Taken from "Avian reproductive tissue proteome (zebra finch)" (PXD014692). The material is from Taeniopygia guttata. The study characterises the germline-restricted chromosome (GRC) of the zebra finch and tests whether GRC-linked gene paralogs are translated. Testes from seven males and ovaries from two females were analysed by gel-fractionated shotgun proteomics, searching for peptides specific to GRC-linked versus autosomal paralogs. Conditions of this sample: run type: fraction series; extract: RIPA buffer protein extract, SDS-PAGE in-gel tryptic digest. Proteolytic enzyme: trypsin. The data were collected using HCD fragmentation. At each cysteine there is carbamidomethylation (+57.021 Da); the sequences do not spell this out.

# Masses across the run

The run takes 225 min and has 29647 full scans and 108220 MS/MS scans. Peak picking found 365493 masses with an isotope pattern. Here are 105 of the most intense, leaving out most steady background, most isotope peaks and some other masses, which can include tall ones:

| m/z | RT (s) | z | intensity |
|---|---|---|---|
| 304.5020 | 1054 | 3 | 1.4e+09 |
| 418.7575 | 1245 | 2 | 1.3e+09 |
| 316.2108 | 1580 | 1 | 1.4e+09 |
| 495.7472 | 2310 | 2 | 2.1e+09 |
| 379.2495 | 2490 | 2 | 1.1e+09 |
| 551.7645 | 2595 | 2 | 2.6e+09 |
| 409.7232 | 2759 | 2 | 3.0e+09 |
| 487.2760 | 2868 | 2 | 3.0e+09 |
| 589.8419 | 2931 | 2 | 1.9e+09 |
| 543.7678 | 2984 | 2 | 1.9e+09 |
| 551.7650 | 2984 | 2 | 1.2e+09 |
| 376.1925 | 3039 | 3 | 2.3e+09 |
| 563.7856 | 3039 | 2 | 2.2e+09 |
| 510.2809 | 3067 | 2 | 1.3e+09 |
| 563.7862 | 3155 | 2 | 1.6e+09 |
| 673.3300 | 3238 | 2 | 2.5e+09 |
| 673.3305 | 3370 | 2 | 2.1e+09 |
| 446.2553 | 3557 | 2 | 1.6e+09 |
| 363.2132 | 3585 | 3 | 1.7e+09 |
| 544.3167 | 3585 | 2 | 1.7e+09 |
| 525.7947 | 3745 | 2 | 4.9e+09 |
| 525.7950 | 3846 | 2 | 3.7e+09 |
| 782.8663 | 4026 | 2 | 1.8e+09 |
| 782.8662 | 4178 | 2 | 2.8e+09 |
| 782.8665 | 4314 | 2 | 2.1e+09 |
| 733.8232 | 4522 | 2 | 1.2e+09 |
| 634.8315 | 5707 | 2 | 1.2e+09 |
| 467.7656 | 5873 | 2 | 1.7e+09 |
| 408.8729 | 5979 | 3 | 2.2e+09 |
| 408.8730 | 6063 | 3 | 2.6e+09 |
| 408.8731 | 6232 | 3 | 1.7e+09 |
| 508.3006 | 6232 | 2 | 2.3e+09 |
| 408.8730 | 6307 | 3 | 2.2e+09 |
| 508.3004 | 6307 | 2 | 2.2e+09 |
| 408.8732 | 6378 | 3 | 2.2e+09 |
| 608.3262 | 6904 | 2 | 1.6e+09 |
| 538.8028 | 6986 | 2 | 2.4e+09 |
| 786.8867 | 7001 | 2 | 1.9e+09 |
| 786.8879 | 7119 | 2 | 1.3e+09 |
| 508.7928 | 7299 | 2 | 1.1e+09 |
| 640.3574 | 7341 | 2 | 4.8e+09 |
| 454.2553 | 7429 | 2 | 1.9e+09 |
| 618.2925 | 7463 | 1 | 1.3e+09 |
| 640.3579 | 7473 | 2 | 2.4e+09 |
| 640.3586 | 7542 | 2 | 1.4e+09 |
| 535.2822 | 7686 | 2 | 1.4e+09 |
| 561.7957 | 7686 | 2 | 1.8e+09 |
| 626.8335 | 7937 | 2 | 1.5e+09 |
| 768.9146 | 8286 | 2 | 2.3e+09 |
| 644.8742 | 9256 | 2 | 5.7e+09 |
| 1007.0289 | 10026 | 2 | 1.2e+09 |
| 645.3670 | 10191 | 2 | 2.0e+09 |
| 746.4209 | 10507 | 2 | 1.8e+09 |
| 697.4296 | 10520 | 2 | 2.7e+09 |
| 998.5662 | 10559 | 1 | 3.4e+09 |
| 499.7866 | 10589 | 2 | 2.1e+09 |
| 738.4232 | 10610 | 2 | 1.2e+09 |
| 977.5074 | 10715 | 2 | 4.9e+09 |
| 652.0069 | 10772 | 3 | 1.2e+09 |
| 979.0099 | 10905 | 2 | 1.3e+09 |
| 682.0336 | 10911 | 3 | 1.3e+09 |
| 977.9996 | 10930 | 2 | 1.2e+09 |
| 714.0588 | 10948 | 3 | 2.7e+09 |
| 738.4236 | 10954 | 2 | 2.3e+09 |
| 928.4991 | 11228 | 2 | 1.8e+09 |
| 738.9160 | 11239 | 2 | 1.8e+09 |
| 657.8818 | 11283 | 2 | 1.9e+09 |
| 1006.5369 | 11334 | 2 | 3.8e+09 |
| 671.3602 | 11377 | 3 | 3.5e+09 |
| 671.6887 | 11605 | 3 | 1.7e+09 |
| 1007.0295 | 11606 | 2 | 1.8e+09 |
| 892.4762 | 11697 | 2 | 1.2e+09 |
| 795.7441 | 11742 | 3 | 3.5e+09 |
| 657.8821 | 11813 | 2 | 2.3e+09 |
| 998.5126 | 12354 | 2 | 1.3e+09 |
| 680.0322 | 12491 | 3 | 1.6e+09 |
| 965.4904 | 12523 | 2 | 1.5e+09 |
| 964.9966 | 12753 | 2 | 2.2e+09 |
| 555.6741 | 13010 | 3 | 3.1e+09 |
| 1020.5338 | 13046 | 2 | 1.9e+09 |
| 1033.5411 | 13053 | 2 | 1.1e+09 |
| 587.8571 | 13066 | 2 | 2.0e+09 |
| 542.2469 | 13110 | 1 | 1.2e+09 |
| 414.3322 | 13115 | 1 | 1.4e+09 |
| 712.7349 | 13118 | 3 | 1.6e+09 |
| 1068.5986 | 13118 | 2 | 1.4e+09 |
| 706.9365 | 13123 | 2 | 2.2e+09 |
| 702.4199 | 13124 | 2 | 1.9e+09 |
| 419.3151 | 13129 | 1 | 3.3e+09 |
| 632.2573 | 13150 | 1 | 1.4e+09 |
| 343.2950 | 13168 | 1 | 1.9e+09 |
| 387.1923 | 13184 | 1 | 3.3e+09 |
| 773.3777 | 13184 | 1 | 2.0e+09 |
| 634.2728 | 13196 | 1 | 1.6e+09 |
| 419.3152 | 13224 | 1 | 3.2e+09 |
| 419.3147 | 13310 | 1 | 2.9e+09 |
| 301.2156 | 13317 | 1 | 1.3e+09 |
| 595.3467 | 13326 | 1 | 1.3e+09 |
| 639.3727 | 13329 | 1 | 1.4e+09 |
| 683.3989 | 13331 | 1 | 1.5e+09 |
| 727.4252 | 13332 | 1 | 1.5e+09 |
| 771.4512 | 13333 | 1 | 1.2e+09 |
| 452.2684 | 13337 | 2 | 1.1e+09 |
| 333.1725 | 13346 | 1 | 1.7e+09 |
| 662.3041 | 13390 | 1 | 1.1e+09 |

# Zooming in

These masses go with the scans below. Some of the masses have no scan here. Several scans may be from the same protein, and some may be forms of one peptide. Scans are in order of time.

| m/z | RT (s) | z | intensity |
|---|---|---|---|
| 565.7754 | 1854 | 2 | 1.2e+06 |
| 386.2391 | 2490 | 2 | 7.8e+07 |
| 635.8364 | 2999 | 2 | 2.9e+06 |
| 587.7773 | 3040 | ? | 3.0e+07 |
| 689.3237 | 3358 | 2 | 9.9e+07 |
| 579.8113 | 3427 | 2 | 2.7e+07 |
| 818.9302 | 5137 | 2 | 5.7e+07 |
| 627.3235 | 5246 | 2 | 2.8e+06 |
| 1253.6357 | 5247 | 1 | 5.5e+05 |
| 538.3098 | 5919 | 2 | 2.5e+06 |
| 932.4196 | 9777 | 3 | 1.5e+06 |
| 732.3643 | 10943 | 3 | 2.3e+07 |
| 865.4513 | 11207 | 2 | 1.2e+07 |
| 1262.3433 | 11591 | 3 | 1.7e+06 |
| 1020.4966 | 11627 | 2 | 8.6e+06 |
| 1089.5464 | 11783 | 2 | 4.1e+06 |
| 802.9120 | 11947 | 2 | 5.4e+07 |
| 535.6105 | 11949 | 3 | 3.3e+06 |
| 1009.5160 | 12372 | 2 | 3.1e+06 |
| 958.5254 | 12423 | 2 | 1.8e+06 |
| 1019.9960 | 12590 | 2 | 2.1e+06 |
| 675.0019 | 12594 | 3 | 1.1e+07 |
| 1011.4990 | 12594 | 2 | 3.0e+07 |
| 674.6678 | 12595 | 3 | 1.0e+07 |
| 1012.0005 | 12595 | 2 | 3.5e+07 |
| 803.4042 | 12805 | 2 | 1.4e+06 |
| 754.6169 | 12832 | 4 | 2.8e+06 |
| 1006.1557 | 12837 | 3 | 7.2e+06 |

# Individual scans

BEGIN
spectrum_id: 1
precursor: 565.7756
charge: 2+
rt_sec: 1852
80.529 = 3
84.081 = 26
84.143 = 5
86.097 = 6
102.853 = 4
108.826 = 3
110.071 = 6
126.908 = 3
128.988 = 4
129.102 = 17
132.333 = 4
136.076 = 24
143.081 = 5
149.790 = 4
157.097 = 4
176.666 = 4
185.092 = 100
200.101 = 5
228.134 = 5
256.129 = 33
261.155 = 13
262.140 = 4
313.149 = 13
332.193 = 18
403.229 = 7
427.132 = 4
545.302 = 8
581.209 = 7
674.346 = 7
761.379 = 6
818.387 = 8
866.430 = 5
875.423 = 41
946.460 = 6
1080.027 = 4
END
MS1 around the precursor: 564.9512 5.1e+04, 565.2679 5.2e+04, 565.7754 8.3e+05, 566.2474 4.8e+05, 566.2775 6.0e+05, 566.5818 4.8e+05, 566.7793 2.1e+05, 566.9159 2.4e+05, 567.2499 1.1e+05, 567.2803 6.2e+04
Fragment assignments: y_3 (261.155) | y_4 (332.193) | y_5 (403.229) | y_7 (545.302) | y_8 (674.346) | y_9 (761.379) | y_11 (875.423) | y_12 (946.460) | b_2 (185.092) | b_3 (256.129) | b_4 (313.149) | y_1-H2O (129.102) | a_2 (157.097) | a_3 (228.134) | internal AA (143.081) | internal AAG (200.101) | imm. K-NH3 (84.081)
Assignment: [Acetyl]-AAAGGSEAAAAGGK, very high

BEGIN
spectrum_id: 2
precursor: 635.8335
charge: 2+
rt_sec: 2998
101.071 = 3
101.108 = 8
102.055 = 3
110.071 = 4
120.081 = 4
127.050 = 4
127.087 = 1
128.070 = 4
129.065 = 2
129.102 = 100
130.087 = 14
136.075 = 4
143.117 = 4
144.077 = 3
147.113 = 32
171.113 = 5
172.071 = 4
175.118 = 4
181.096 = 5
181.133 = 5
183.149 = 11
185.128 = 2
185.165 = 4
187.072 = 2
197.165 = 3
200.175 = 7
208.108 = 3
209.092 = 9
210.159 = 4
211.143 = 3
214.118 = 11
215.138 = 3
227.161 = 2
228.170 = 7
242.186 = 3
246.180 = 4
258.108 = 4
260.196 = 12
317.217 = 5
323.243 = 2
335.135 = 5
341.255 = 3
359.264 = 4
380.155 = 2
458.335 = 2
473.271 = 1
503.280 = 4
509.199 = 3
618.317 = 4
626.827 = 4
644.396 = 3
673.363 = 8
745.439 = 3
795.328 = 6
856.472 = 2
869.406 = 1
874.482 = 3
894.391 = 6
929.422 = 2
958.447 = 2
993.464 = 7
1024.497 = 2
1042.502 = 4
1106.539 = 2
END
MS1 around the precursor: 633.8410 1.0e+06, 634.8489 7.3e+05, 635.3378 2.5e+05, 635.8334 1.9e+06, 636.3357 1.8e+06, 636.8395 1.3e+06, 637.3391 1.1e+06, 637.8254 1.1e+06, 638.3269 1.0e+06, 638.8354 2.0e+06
Fragment assignments: y_1 (147.113) | y_2 (260.196) | y_3 (359.264) | y_4 (458.335) | y_6 (644.396) | y_7 (745.439) | y_8 (874.482) | y_1-H2O (129.102) | y_1-NH3 (130.087) | y_2-H2O (242.186) | y_3-H2O (341.255) | y_8-H2O (856.472) | b_2-H2O (208.108) | b_2-NH3 (209.092) | b_4-NH3 (380.155) | b_5-NH3 (509.199) | b_8-H2O (795.328) | b_9-H2O (894.391) | b_10-H2O (993.464) | b_11-H2O (1106.539) | a_1 (101.071) | p-H2O++ (626.827) | imm. K (101.108) | imm. E (102.055)
Assignment: QPGNETADVVLK, very high

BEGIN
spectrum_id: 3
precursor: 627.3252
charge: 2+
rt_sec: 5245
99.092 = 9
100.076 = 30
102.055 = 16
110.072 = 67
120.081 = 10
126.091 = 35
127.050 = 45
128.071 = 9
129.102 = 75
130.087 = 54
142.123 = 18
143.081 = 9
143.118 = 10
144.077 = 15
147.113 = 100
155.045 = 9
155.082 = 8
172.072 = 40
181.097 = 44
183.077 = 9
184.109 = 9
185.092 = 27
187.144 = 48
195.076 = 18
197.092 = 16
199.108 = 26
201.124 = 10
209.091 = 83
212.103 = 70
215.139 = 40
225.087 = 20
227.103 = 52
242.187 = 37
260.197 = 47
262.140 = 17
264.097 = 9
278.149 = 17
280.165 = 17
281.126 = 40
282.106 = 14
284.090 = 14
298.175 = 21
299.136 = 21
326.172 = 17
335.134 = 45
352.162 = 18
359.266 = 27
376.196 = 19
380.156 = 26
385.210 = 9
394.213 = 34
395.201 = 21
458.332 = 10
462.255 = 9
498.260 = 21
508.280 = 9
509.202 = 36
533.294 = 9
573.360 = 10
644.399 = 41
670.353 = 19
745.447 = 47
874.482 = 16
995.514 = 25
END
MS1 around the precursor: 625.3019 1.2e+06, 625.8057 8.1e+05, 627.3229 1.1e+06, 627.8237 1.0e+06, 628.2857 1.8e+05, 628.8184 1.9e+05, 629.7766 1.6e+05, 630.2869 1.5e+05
Against scan 2, this peptide measures about 17.02 Da lighter. Shared peaks include that scan's y_1, y_2, y_3, y_4, y_6, y_7 and y_8.
Fragment assignments: y_1 (147.113) | y_2 (260.197) | y_3 (359.266) | y_4 (458.332) | y_5 (573.360) | y_6 (644.399) | y_7 (745.447) | y_8 (874.482) | b_2 (209.091) | b_4 (380.156) | b_5 (509.202) | y_1-H2O (129.102) | y_1-NH3 (130.087) | y_2-H2O (242.187) | a_2 (181.097) | a_4 (352.162) | internal ADVV (385.210) | imm. E (102.055)
Assignment: [Gln->pyro-Glu]-QPGNETADVVLK, very high

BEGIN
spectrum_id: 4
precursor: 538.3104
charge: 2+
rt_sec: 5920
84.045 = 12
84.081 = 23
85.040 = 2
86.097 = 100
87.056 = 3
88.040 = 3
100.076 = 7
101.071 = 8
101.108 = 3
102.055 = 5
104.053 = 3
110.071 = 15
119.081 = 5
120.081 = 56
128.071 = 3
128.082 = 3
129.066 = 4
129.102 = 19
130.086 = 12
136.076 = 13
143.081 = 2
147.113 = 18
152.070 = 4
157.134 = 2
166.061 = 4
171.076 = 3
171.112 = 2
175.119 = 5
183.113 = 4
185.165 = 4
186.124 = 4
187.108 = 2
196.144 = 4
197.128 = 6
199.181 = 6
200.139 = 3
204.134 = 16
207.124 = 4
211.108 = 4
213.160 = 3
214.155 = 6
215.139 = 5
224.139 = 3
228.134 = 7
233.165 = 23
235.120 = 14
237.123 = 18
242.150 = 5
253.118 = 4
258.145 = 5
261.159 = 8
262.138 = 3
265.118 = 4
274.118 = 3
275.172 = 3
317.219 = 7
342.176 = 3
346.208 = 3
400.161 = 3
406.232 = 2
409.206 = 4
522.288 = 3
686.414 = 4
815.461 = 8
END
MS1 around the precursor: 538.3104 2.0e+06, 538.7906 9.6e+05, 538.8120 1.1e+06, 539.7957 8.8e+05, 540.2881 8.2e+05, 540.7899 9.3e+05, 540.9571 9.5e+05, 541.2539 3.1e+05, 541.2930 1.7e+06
Fragment assignments: y_1 (147.113) | y_2 (275.172) | y_3 (346.208) | y_6 (686.414) | y_7 (815.461) | b_2 (261.159) | y_1-H2O (129.102) | y_1-NH3 (130.086) | y_2-NH3 (258.145) | a_2 (233.165) | internal LN-CO (200.139) | internal LN (228.134) | imm. E-H2O (84.045) | imm. K-NH3 (84.081) | imm. L/I (86.097) | imm. N (87.056) | imm. Q (101.071) | imm. K (101.108) | imm. E (102.055) | imm. F (120.081)
Assignment: FLELNLAQK, moderate

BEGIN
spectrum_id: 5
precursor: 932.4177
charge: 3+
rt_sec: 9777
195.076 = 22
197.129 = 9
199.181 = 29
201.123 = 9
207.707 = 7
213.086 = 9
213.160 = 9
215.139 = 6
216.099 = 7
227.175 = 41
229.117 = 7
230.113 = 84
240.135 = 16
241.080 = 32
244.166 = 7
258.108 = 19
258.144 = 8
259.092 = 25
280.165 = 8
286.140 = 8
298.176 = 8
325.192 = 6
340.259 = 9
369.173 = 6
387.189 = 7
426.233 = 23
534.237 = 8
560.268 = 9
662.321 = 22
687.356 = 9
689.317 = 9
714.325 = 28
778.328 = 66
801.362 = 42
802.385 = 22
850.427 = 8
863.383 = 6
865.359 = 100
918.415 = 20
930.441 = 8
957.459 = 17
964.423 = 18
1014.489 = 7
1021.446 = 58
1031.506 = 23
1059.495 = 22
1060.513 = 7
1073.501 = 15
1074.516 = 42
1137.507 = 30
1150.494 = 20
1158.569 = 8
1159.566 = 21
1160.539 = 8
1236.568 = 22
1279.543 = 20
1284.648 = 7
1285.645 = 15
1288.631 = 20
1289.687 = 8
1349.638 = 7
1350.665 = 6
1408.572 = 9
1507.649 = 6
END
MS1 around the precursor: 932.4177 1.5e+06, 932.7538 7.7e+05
Fragment assignments: y_4 (534.237) | y_6 (778.328) | y_7 (865.359) | y_8 (964.423) | y_9 (1021.446) | y_10 (1150.494) | y_11 (1279.543) | y_12 (1408.572) | y_13 (1507.649) | b_2 (230.113) | b_4 (426.233) | b_8 (918.415) | b_9 (1031.506) | b_10 (1159.566) | y_2-H2O (258.144) | y_3-H2O (387.189) | y_6-CH4SO (714.325) | y_7-CH4SO (801.362) | b_2-NH3 (213.086) | b_9-NH3 (1014.489) | internal PV (197.129) | internal VT (201.123) | internal EV (229.117) | internal EE-H2O (241.080) | internal QE (258.108) | internal EE (259.092) | internal PVT-H2O (280.165) | internal EGV (286.140) | internal PVT (298.176) | internal PVTFD (560.268) | internal PVTFDE (689.317)
Assignment: TQPVTFDEIQEVEEEGVSPM[Oxidation]EEEK, very high

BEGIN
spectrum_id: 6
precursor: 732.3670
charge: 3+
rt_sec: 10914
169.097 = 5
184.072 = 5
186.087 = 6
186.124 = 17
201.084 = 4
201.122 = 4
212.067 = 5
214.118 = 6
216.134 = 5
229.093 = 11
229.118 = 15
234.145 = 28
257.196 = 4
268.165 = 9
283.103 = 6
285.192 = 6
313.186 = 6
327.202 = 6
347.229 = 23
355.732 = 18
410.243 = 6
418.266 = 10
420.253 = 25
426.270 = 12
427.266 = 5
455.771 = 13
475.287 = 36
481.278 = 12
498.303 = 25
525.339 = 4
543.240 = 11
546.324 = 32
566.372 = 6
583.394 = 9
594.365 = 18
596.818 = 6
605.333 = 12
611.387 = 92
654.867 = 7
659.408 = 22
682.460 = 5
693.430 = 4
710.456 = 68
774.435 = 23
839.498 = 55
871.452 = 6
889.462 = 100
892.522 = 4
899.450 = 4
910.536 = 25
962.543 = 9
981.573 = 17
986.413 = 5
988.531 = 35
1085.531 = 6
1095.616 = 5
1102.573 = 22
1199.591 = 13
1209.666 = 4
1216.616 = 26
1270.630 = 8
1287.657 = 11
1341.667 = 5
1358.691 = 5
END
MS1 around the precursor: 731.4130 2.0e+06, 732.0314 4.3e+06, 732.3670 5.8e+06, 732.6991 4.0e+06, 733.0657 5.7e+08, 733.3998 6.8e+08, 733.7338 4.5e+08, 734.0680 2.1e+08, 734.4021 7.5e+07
Fragment assignments: y_8 (986.413) | y_9++ (543.240) | b_6 (594.365) | b_10 (962.543)
Assignment: RGPLGIPEAAFVEDVDSFM[Oxidation]K isolated at M+1, low

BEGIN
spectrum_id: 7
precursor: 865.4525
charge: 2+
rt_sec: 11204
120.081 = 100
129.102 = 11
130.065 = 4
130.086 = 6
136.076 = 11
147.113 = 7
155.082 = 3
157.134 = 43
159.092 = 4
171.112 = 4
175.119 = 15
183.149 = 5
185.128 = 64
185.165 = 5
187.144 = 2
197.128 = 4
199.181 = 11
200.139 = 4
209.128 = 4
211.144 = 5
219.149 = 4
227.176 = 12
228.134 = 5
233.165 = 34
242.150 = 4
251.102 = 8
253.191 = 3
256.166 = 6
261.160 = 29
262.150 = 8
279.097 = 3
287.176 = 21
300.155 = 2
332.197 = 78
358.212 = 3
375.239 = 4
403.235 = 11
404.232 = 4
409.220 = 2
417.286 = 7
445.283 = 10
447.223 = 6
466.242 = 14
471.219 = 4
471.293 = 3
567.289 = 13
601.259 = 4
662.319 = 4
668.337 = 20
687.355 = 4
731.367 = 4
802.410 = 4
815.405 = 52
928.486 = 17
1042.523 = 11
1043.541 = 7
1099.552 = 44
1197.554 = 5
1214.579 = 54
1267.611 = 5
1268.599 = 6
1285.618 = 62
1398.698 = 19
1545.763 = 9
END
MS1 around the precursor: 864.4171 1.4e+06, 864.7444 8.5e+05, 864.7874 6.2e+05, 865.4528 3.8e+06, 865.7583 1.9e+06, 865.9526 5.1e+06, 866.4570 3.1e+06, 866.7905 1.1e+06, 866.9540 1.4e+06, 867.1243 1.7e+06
Fragment assignments: y_1 (175.119) | y_2 (262.150) | y_3 (409.220) | y_4 (466.242) | y_5 (567.289) | y_6 (668.337) | y_7 (815.405) | y_8 (928.486) | y_9 (1042.523) | y_10 (1099.552) | y_11 (1214.579) | y_12 (1285.618) | y_13 (1398.698) | y_14 (1545.763) | b_2 (185.128) | b_3 (332.197) | b_4 (445.283) | b_8 (802.410) | y_11-NH3 (1197.554) | y_12-H2O (1267.611) | y_12-NH3 (1268.599) | a_2 (157.134) | a_4 (417.286) | internal NI-CO (200.139) | internal NI (228.134) | internal IF-CO (233.165) | internal IF (261.160) | internal LAD (300.155) | internal FLAD (447.223) | imm. F (120.081)
Assignment: AIFLADGNIFTTGFSR, very high

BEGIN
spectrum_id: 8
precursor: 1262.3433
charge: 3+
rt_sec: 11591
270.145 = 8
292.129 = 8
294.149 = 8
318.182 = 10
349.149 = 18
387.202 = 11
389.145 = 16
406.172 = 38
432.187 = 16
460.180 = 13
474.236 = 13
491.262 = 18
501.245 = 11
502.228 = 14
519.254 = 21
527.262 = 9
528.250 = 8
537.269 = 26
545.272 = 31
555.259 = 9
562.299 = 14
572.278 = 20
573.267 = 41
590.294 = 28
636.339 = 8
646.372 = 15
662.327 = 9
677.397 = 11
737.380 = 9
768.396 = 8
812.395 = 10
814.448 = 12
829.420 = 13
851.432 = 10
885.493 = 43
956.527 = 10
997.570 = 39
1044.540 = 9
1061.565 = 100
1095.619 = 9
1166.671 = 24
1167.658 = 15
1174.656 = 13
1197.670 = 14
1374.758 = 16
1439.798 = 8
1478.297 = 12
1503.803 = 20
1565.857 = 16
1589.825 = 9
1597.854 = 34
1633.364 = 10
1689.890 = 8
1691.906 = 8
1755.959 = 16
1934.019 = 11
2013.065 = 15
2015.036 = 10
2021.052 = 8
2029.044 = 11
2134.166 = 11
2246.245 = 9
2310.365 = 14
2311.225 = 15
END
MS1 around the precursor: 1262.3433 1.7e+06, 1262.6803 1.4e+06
Fragment assignments: b_3 (349.149) | b_4 (406.172) | b_5 (519.254) | b_6 (590.294) | b_9 (829.420) | b_18 (1755.959) | b_4-NH3 (389.145) | b_5-H2O (501.245) | b_5-NH3 (502.228) | b_6-H2O (572.278) | b_6-NH3 (573.267) | b_9-NH3 (812.395) | a_5 (491.262) | a_6 (562.299) | internal SFG (292.129) | internal FGL (318.182)
Assignment: NSFGLAPAAPLQVHAPLAPNQSVEITLPLN[Deamidated]TVGSVMK isolated at M+2, very low; alternatively NSFGLAPAAPLQVHAPLAPN[Deamidated]QSVEITLPLNTVGSVMK isolated at M+2, very low; alternatively NSFGLAPAAPLQVHAPLAPNQ[Deamidated]SVEITLPLNTVGSVMK isolated at M+2, very low; alternatively NSFGLAPAAPLQVHAPLAPNQSVEITLPLNTVGSVMK isolated at M+3, very low

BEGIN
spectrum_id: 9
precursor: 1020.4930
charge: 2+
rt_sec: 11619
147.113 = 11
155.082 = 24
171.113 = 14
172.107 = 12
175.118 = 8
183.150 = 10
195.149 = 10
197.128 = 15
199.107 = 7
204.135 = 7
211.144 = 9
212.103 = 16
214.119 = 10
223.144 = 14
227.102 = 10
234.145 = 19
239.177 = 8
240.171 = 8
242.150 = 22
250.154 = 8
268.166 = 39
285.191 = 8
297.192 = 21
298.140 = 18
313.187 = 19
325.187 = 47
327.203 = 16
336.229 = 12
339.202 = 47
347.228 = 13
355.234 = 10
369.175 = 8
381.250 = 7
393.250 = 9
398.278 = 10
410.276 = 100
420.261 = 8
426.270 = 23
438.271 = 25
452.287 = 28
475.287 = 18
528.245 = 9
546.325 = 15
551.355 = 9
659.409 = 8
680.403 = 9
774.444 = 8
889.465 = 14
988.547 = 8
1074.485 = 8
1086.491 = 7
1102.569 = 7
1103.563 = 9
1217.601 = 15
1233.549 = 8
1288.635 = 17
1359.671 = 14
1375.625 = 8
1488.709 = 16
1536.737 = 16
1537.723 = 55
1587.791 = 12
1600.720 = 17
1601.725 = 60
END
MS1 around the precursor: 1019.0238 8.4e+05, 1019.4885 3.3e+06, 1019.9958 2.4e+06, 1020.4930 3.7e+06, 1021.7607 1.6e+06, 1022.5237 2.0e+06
Fragment assignments: y_1 (147.113) | y_4 (528.245) | y_14 (1600.720) | b_2 (155.082) | b_3 (268.166) | b_4 (325.187) | b_5 (438.271) | b_3-H2O (250.154) | b_5-H2O (420.261) | a_3 (240.171) | a_4 (297.192) | a_5 (410.276) | y_14 isotope (1601.725)
Assignment: GPLGIPEAAFVEDVDSFM[Oxidation]K isolated at M+2, low

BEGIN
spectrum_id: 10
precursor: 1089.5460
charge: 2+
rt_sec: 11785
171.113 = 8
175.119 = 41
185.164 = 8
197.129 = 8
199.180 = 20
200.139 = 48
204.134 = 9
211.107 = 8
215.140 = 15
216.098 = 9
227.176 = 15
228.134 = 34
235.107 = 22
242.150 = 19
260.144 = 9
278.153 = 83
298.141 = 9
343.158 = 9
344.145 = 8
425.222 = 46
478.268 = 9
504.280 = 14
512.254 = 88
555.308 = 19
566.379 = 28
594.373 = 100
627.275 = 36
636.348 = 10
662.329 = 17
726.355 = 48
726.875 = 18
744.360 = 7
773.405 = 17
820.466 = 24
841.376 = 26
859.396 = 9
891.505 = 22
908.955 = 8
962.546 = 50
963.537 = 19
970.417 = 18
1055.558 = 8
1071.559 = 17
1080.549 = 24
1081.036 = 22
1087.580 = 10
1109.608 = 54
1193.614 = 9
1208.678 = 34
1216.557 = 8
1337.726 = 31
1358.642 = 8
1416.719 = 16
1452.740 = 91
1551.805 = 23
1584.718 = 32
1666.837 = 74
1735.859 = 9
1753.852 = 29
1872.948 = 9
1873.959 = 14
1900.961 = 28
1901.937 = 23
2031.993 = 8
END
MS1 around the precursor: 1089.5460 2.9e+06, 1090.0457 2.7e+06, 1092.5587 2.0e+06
Fragment assignments: y_2 (278.153) | y_3 (425.222) | y_4 (512.254) | y_5 (627.275) | y_6 (726.355) | y_7 (841.376) | y_8 (970.417) | y_10 (1216.557) | y_12 (1358.642) | y_14 (1584.718) | b_6 (594.373) | b_8 (820.466) | b_9 (891.505) | b_10 (962.546) | b_11 (1109.608) | b_11++ (555.308) | b_12 (1208.678) | b_13 (1337.726) | b_14 (1452.740) | b_14++ (726.875) | b_15 (1551.805) | b_16 (1666.837) | b_17 (1753.852) | b_18 (1900.961) | b_19 (2031.993) | y_2-H2O (260.144) | b_17-H2O (1735.859) | a_6 (566.379) | a_18 (1872.948) | p-H2O++ (1080.549) | p-NH3++ (1081.036) | internal LG (171.113) | internal SF (235.107) | internal PEA (298.141) | internal VED (344.145) | a_18 isotope (1873.959)
Assignment: RGPLGIPEAAFVEDVDSFMK, very high

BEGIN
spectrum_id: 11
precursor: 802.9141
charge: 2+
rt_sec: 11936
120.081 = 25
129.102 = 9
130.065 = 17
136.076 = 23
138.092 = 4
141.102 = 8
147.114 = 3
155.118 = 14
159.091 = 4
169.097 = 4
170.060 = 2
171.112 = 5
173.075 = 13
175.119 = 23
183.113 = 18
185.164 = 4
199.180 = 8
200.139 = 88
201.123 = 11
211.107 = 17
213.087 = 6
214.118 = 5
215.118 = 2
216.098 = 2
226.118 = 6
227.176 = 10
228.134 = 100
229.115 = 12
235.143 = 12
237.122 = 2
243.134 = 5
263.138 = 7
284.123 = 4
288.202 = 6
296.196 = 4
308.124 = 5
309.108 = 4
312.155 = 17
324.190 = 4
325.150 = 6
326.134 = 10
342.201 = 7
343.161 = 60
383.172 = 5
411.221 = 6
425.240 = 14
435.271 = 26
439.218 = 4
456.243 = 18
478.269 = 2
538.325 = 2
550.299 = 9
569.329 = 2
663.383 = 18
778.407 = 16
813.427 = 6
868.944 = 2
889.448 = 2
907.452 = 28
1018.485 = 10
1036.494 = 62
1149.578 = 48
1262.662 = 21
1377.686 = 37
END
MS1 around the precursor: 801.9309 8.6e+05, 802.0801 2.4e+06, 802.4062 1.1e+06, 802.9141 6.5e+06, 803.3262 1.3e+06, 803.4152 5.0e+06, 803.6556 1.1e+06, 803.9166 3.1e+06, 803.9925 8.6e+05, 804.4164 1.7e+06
Fragment assignments: y_1 (175.119) | y_2 (288.202) | y_3 (435.271) | y_4 (550.299) | y_5 (663.383) | y_6 (778.407) | y_7 (907.452) | y_8 (1036.494) | y_9 (1149.578) | y_10 (1262.662) | y_11 (1377.686) | b_2 (228.134) | b_3 (343.161) | b_4 (456.243) | b_5 (569.329) | y_7-H2O (889.448) | y_8-H2O (1018.485) | b_2-NH3 (211.107) | b_3-H2O (325.150) | b_3-NH3 (326.134) | b_4-NH3 (439.218) | a_2 (200.139) | internal LL-CO (199.180) | internal LL (227.176) | internal LE (243.134) | internal LDL (342.201) | imm. F (120.081)
Assignment: NLDLLEEDLDFLR, very high

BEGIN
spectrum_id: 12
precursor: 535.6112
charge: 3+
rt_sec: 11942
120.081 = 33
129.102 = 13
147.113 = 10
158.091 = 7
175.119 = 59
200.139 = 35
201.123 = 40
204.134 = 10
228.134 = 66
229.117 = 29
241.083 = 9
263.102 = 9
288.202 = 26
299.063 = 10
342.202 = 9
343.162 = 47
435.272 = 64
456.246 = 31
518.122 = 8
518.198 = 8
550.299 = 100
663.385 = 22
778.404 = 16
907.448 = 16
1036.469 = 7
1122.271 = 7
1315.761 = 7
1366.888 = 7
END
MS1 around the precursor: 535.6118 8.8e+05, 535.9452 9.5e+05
The same neutral mass as scan 11, in a different charge state and at about the same time. Shared peaks include scan 11's b_4, y_1, y_2, y_3, y_4, y_5, y_6 and y_7.
Fragment assignments: y_1 (175.119) | y_2 (288.202) | y_3 (435.272) | y_4 (550.299) | y_5 (663.385) | y_6 (778.404) | y_7 (907.448) | b_2 (228.134) | b_3 (343.162) | b_4 (456.246) | y_1-NH3 (158.091) | a_2 (200.139) | internal LD-CO (201.123) | internal LD (229.117) | internal DF (263.102) | internal LDL (342.202) | imm. F (120.081)
Assignment: NLDLLEEDLDFLR, very high

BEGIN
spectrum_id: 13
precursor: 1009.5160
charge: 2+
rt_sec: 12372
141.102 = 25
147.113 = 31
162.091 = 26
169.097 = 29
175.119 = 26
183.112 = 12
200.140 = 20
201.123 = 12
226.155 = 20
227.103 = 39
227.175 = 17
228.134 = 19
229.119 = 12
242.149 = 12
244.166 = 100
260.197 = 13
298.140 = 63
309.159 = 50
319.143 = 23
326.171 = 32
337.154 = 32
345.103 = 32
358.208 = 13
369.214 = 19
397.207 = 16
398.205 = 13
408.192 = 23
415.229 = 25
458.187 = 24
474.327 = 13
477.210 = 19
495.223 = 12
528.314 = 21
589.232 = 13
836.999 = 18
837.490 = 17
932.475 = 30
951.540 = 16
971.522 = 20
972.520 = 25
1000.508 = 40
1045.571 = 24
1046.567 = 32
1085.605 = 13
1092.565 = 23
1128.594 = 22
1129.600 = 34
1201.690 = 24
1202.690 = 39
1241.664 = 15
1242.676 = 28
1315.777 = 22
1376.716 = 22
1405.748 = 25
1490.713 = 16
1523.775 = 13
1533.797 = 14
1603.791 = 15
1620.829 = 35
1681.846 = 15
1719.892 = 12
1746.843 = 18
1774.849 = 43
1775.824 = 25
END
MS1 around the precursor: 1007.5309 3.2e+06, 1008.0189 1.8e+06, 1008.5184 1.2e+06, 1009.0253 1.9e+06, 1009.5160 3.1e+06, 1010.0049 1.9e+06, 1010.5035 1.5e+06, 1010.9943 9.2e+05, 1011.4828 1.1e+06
Fragment assignments: y_1 (147.113) | y_2 (260.197) | y_4 (474.327) | y_9 (1128.594) | y_10 (1241.664) | y_12 (1533.797) | y_13 (1620.829) | y_14 (1719.892) | b_2 (169.097) | b_3 (298.140) | b_4 (397.207) | y_13-NH3 (1603.791) | a_2 (141.102) | a_4 (369.214) | p-NH3++ (1000.508) | internal PEV (326.171) | y_9 isotope (1129.600) | y_10 isotope (1242.676)
Assignment: APEVSQ[Deamidated]YIYQAYETILK isolated at M+1, moderate; alternatively APEVSQYIYQ[Deamidated]AYETILK isolated at M+1, very low

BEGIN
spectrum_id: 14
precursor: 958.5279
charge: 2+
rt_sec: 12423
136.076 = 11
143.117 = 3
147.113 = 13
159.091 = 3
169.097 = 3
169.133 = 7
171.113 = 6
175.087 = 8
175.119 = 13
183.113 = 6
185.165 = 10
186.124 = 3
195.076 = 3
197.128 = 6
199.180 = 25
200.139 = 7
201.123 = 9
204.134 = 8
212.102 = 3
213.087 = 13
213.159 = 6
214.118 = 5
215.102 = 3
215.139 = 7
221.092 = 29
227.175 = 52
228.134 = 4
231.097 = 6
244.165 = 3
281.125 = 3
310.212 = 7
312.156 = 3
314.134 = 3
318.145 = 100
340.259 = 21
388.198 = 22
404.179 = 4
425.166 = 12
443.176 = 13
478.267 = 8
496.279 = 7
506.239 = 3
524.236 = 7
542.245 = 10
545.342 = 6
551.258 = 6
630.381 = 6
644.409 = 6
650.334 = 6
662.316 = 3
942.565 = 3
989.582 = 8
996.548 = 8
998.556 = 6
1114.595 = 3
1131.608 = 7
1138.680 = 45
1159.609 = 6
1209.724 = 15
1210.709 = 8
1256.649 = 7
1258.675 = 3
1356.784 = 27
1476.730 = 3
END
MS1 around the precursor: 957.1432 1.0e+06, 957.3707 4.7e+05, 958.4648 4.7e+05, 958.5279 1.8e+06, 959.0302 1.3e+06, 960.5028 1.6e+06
Fragment assignments: y_1 (147.113) | y_6 (630.381) | y_9 (942.565) | y_11 (1138.680) | y_12 (1209.724) | y_13 (1356.784) | b_2 (231.097) | b_2-H2O (213.087) | b_4-H2O (443.176) | b_5-H2O (542.245) | internal PVI (310.212)
Assignment: ETETVFAPVIQAGLEALK, high

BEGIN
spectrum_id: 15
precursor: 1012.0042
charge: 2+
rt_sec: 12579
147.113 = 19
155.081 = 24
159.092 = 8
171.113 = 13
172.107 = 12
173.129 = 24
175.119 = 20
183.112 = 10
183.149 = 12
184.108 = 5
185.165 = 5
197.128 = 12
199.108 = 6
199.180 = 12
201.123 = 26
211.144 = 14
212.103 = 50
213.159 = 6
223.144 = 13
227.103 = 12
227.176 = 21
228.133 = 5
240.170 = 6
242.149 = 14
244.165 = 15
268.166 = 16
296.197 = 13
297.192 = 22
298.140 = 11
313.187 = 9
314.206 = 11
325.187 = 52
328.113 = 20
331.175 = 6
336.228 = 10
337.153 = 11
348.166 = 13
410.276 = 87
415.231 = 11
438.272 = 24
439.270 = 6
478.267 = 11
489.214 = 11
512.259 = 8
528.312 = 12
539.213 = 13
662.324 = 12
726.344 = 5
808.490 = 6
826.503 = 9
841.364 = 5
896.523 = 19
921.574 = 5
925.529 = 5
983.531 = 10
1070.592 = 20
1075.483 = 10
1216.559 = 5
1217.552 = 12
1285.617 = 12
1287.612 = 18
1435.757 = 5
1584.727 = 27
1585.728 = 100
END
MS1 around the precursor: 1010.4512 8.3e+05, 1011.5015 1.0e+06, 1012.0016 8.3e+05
Fragment assignments: y_1 (147.113) | y_4 (512.259) | y_6 (726.344) | y_7 (841.364) | y_10 (1216.559) | y_11 (1287.612) | y_14 (1584.727) | b_2 (155.081) | b_3 (268.166) | b_4 (325.187) | b_5 (438.272) | a_3 (240.170) | a_4 (297.192) | a_5 (410.276) | internal PEA (298.140) | y_14 isotope (1585.728)
Assignment: GPLGIPEAAFVEDVDSFMK isolated at M+1, very high

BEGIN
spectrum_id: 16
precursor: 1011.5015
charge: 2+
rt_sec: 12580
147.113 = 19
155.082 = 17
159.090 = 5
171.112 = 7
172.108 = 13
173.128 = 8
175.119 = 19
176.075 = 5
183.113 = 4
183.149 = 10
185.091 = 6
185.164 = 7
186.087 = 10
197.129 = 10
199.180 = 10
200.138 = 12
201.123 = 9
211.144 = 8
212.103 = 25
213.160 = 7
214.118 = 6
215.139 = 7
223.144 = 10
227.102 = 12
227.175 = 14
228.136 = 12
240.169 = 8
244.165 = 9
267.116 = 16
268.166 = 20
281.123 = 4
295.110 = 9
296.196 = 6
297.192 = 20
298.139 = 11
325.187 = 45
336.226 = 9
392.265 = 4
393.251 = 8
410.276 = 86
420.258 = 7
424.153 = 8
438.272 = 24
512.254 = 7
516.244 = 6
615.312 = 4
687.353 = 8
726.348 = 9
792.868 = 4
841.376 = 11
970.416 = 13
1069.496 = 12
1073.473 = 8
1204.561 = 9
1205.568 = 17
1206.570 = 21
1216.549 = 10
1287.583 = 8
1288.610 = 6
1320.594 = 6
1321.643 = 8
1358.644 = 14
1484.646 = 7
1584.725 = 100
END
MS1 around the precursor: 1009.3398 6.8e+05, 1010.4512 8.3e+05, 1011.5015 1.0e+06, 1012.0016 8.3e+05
Compared with scan 10, this peptide measures about 156.09 Da lighter. Recurring here: scan 10's y_4, y_6, y_7, y_8, y_10 and y_14.
Fragment assignments: y_1 (147.113) | y_4 (512.254) | y_6 (726.348) | y_7 (841.376) | y_8 (970.416) | y_9 (1069.496) | y_10 (1216.549) | y_11 (1287.583) | y_14 (1584.725) | y_14++ (792.868) | b_2 (155.082) | b_3 (268.166) | b_4 (325.187) | b_5 (438.272) | b_5-H2O (420.258) | a_3 (240.169) | a_4 (297.192) | a_5 (410.276) | internal PEA (298.139) | internal PEAAF (516.244) | internal PEAAFV (615.312)
Assignment: GPLGIPEAAFVEDVDSFMK, very high

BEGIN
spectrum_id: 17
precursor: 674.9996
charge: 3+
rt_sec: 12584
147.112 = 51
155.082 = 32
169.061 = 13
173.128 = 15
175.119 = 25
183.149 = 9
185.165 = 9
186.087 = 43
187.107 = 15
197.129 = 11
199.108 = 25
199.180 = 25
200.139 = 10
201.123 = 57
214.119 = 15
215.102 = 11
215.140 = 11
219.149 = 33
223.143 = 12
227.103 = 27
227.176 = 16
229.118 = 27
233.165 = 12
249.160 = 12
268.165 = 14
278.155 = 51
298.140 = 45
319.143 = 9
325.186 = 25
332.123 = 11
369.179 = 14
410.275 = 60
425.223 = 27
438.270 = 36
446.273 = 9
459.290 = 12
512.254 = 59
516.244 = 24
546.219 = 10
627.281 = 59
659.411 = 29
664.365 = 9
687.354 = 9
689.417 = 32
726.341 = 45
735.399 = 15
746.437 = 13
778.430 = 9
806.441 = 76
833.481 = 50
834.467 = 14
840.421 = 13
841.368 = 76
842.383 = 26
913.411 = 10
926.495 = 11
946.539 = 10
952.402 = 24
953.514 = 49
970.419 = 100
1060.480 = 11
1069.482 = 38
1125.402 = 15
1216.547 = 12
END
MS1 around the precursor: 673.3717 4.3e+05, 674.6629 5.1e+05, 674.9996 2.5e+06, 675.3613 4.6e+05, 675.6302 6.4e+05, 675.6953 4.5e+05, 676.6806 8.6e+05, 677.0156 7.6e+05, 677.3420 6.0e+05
Fragment assignments: y_1 (147.112) | y_2 (278.155) | y_3 (425.223) | y_4 (512.254) | y_5 (627.281) | y_6 (726.341) | y_7 (841.368) | y_8 (970.419) | y_9 (1069.482) | y_10 (1216.547) | b_2 (155.082) | b_3 (268.165) | b_4 (325.186) | b_5 (438.270) | b_7 (664.365) | b_8 (735.399) | b_9 (806.441) | b_10 (953.514) | y_8-H2O (952.402) | a_5 (410.275) | internal DV-CO (187.107) | internal PE-CO (199.108) | internal VE-CO (201.123) | internal DV (215.102) | internal PE (227.103) | internal VE (229.118) | internal PEA (298.140) | internal PEAA (369.179) | internal PEAAF (516.244)
Assignment: GPLGIPEAAFVEDVDSFMK isolated at M+1, very high

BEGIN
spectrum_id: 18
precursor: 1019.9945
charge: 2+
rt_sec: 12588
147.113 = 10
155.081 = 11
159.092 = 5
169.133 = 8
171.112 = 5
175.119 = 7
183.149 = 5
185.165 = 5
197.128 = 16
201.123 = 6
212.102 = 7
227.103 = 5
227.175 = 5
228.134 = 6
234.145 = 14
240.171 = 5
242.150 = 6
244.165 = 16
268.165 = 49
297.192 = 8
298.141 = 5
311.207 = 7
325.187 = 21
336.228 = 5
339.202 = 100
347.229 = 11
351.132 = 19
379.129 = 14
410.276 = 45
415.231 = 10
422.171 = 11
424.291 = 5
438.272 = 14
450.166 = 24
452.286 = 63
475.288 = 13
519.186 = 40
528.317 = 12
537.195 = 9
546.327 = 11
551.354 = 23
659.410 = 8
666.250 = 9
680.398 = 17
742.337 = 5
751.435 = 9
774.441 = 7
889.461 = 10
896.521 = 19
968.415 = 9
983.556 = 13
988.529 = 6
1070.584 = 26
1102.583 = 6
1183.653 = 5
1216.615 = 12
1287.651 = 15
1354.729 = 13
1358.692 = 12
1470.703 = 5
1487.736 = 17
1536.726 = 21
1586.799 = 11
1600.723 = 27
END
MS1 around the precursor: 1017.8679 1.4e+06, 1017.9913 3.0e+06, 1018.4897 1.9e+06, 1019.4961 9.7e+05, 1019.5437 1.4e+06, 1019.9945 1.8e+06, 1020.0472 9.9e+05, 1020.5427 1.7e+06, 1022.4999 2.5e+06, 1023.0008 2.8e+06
Fragment assignments: y_1 (147.113) | y_6 (742.337) | y_14 (1600.723) | b_2 (155.081) | b_3 (268.165) | b_4 (325.187) | b_5 (438.272) | y_14-CH4SO (1536.726) | a_3 (240.171) | a_4 (297.192) | a_5 (410.276)
Assignment: GPLGIPEAAFVEDVDSFM[Oxidation]K isolated at M+1, low

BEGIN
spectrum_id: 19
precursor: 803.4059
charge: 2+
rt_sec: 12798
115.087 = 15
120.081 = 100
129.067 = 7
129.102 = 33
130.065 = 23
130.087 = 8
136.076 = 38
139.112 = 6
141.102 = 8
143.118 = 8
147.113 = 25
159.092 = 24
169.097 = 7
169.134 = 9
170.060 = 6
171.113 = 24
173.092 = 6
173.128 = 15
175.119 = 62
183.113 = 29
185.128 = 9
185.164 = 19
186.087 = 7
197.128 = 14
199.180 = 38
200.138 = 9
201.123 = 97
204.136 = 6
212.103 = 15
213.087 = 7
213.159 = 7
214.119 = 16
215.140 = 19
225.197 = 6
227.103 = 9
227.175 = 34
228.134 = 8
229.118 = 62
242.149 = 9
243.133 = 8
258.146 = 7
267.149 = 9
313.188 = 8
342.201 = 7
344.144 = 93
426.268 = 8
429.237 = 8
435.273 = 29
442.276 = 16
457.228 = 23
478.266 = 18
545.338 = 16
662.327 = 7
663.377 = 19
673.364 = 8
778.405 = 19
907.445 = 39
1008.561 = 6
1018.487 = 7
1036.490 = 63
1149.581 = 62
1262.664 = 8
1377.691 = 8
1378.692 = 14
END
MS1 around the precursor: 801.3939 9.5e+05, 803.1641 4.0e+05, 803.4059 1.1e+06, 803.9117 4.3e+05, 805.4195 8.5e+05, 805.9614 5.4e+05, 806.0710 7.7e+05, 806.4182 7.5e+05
Compared with scan 11, this peptide measures about 0.98 Da heavier. Shared peaks include that scan's y_3, y_5, y_6, y_7, y_8, y_9, y_10 and y_11. Shifted by that mass: that scan's b_2 to 229.118, b_3 to 344.144, b_4 to 457.228.
Fragment assignments: y_1 (175.119) | y_3 (435.273) | y_5 (663.377) | y_6 (778.405) | y_7 (907.445) | y_8 (1036.490) | y_9 (1149.581) | y_10 (1262.664) | y_11 (1377.691) | b_2 (229.118) | b_3 (344.144) | b_4 (457.228) | y_8-H2O (1018.487) | a_2 (201.123) | a_4 (429.237) | internal LL-CO (199.180) | internal LE-CO (215.140) | internal LL (227.175) | internal LE (243.133) | internal LDL (342.201) | imm. F (120.081)
Assignment: N[Deamidated]LDLLEEDLDFLR, very high

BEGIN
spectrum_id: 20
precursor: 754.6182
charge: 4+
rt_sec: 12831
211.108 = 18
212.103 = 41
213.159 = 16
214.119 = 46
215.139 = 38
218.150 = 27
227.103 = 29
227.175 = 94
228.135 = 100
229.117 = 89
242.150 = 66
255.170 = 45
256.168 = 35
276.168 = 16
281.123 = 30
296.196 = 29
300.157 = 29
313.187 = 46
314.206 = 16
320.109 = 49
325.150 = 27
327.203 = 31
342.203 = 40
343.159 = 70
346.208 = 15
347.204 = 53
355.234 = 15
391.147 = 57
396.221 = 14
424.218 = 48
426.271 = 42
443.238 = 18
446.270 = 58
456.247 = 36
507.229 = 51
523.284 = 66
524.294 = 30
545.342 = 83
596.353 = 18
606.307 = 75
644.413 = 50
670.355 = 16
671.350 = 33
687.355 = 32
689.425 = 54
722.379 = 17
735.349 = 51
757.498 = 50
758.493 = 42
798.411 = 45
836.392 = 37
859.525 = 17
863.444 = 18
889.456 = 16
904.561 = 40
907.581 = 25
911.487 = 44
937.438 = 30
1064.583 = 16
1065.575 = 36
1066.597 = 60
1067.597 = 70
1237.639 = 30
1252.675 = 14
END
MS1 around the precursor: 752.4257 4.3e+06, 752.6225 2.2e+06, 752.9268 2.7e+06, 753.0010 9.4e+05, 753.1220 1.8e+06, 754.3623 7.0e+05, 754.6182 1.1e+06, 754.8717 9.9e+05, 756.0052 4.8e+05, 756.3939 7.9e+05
Fragment assignments: y_4 (507.229) | y_5 (606.307) | y_6 (735.349) | y_7 (836.392) | y_8 (937.438) | b_2 (228.135) | b_3 (343.159) | b_4 (456.247) | y_4-CH4SO (443.238) | y_6-CH4SO (671.350) | b_2-NH3 (211.108) | b_3-H2O (325.150)
Assignment: NLDLLEEDLDFLRDQFTTTEVNM[Oxidation]AR isolated at M+1, high

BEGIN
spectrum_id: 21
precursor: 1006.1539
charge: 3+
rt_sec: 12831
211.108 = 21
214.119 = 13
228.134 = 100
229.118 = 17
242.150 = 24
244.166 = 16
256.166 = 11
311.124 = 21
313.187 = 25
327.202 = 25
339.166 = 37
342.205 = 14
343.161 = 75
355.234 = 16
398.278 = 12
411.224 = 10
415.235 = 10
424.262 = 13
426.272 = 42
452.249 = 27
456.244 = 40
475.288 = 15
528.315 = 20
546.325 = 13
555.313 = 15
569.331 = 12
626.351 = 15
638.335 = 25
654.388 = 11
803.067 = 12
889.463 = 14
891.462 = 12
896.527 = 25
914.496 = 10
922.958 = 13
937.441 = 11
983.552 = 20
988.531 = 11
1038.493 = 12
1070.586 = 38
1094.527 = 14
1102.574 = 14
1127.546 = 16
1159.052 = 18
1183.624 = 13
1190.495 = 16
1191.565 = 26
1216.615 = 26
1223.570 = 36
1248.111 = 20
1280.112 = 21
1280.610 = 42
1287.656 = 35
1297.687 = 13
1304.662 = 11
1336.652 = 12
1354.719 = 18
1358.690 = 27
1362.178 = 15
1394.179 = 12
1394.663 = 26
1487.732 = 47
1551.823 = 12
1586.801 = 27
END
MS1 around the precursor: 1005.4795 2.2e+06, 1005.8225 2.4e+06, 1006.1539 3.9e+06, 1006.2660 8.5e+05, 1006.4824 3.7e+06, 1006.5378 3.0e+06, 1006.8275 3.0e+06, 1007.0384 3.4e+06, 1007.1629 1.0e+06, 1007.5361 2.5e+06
Fragment assignments: y_8 (937.441) | y_9 (1038.493) | y_15++ (922.958) | y_18++ (1094.527) | y_19++ (1159.052) | y_20++ (1223.570) | y_21++ (1280.112) | y_22++ (1336.652) | y_23++ (1394.179) | b_2 (228.134) | b_3 (343.161) | b_4 (456.244) | b_5 (569.331) | b_13 (1586.801) | y_20-CH4SO++ (1191.565) | y_21-CH4SO++ (1248.111) | y_22-CH4SO++ (1304.662) | b_2-NH3 (211.108) | internal LDL (342.205) | y_21++ isotope (1280.610)
Assignment: NLDLLEEDLDFLRDQFTTTEVNM[Oxidation]AR isolated at M+2, high

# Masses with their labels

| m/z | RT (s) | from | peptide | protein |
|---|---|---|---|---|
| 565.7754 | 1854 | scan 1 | [Acetyl]-AAAGGSEAAAAGGK | VBP1 |
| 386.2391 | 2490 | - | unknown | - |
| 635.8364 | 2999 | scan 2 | QPGNETADVVLK | VBP1 |
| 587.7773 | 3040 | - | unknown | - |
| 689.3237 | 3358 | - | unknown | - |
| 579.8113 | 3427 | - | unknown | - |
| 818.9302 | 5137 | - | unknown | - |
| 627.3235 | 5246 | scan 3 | [Gln->pyro-Glu]-QPGNETADVVLK | VBP1 |
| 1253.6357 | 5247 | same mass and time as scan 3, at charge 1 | [Gln->pyro-Glu]-QPGNETADVVLK | VBP1 |
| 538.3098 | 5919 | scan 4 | FLELNLAQK (uncertain) | VBP1, if the peptide is right |
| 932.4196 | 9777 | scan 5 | TQPVTFDEIQEVEEEGVSPM[Oxidation]EEEK | C5H11orf96 |
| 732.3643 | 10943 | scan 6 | RGPLGIPEAAFVEDVDSFM[Oxidation]K isolated at M+1 (only a guess) | VBP1, if the peptide is right |
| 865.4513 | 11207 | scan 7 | AIFLADGNIFTTGFSR | CORO1C |
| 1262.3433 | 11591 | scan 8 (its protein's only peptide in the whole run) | NSFGLAPAAPLQVHAPLAPNQSVEITLPLN[Deamidated]TVGSVMK isolated at M+2 (only a guess) | AP1B1, if the peptide is right (rests on one peptide) |
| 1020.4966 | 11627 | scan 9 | GPLGIPEAAFVEDVDSFM[Oxidation]K isolated at M+2 (uncertain) | VBP1, if the peptide is right |
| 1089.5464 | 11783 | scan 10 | RGPLGIPEAAFVEDVDSFMK | VBP1 |
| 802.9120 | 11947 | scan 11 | NLDLLEEDLDFLR | VBP1 |
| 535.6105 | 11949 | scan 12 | NLDLLEEDLDFLR | VBP1 |
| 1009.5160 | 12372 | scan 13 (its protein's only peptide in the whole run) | APEVSQ[Deamidated]YIYQAYETILK isolated at M+1 (uncertain) | AP1B1, if the peptide is right (rests on one peptide) |
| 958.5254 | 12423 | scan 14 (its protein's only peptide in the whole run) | ETETVFAPVIQAGLEALK | SEC24C (rests on one peptide) |
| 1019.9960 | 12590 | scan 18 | GPLGIPEAAFVEDVDSFM[Oxidation]K isolated at M+1 (uncertain) | VBP1, if the peptide is right |
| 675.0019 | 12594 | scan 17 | GPLGIPEAAFVEDVDSFMK isolated at M+1 | VBP1 |
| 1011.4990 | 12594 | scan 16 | GPLGIPEAAFVEDVDSFMK | VBP1 |
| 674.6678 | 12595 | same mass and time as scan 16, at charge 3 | GPLGIPEAAFVEDVDSFMK | VBP1 |
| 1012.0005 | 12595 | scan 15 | GPLGIPEAAFVEDVDSFMK isolated at M+1 | VBP1 |
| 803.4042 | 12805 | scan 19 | N[Deamidated]LDLLEEDLDFLR | VBP1 |
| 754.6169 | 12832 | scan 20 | NLDLLEEDLDFLRDQFTTTEVNM[Oxidation]AR isolated at M+1 | VBP1 |
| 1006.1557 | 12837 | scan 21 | NLDLLEEDLDFLRDQFTTTEVNM[Oxidation]AR isolated at M+2 | VBP1 |

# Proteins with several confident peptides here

- Scans 1, 2, 3, 10, 11, 12, 15, 16, 17, 19, 20 and 21: 6 peptides of Prefoldin subunit 3 (VBP1, H0Z0Q2). These scans cover residues 2-47 and 150-174 of its 193 residues. Scans 4, 6, 9 and 18 may belong here too.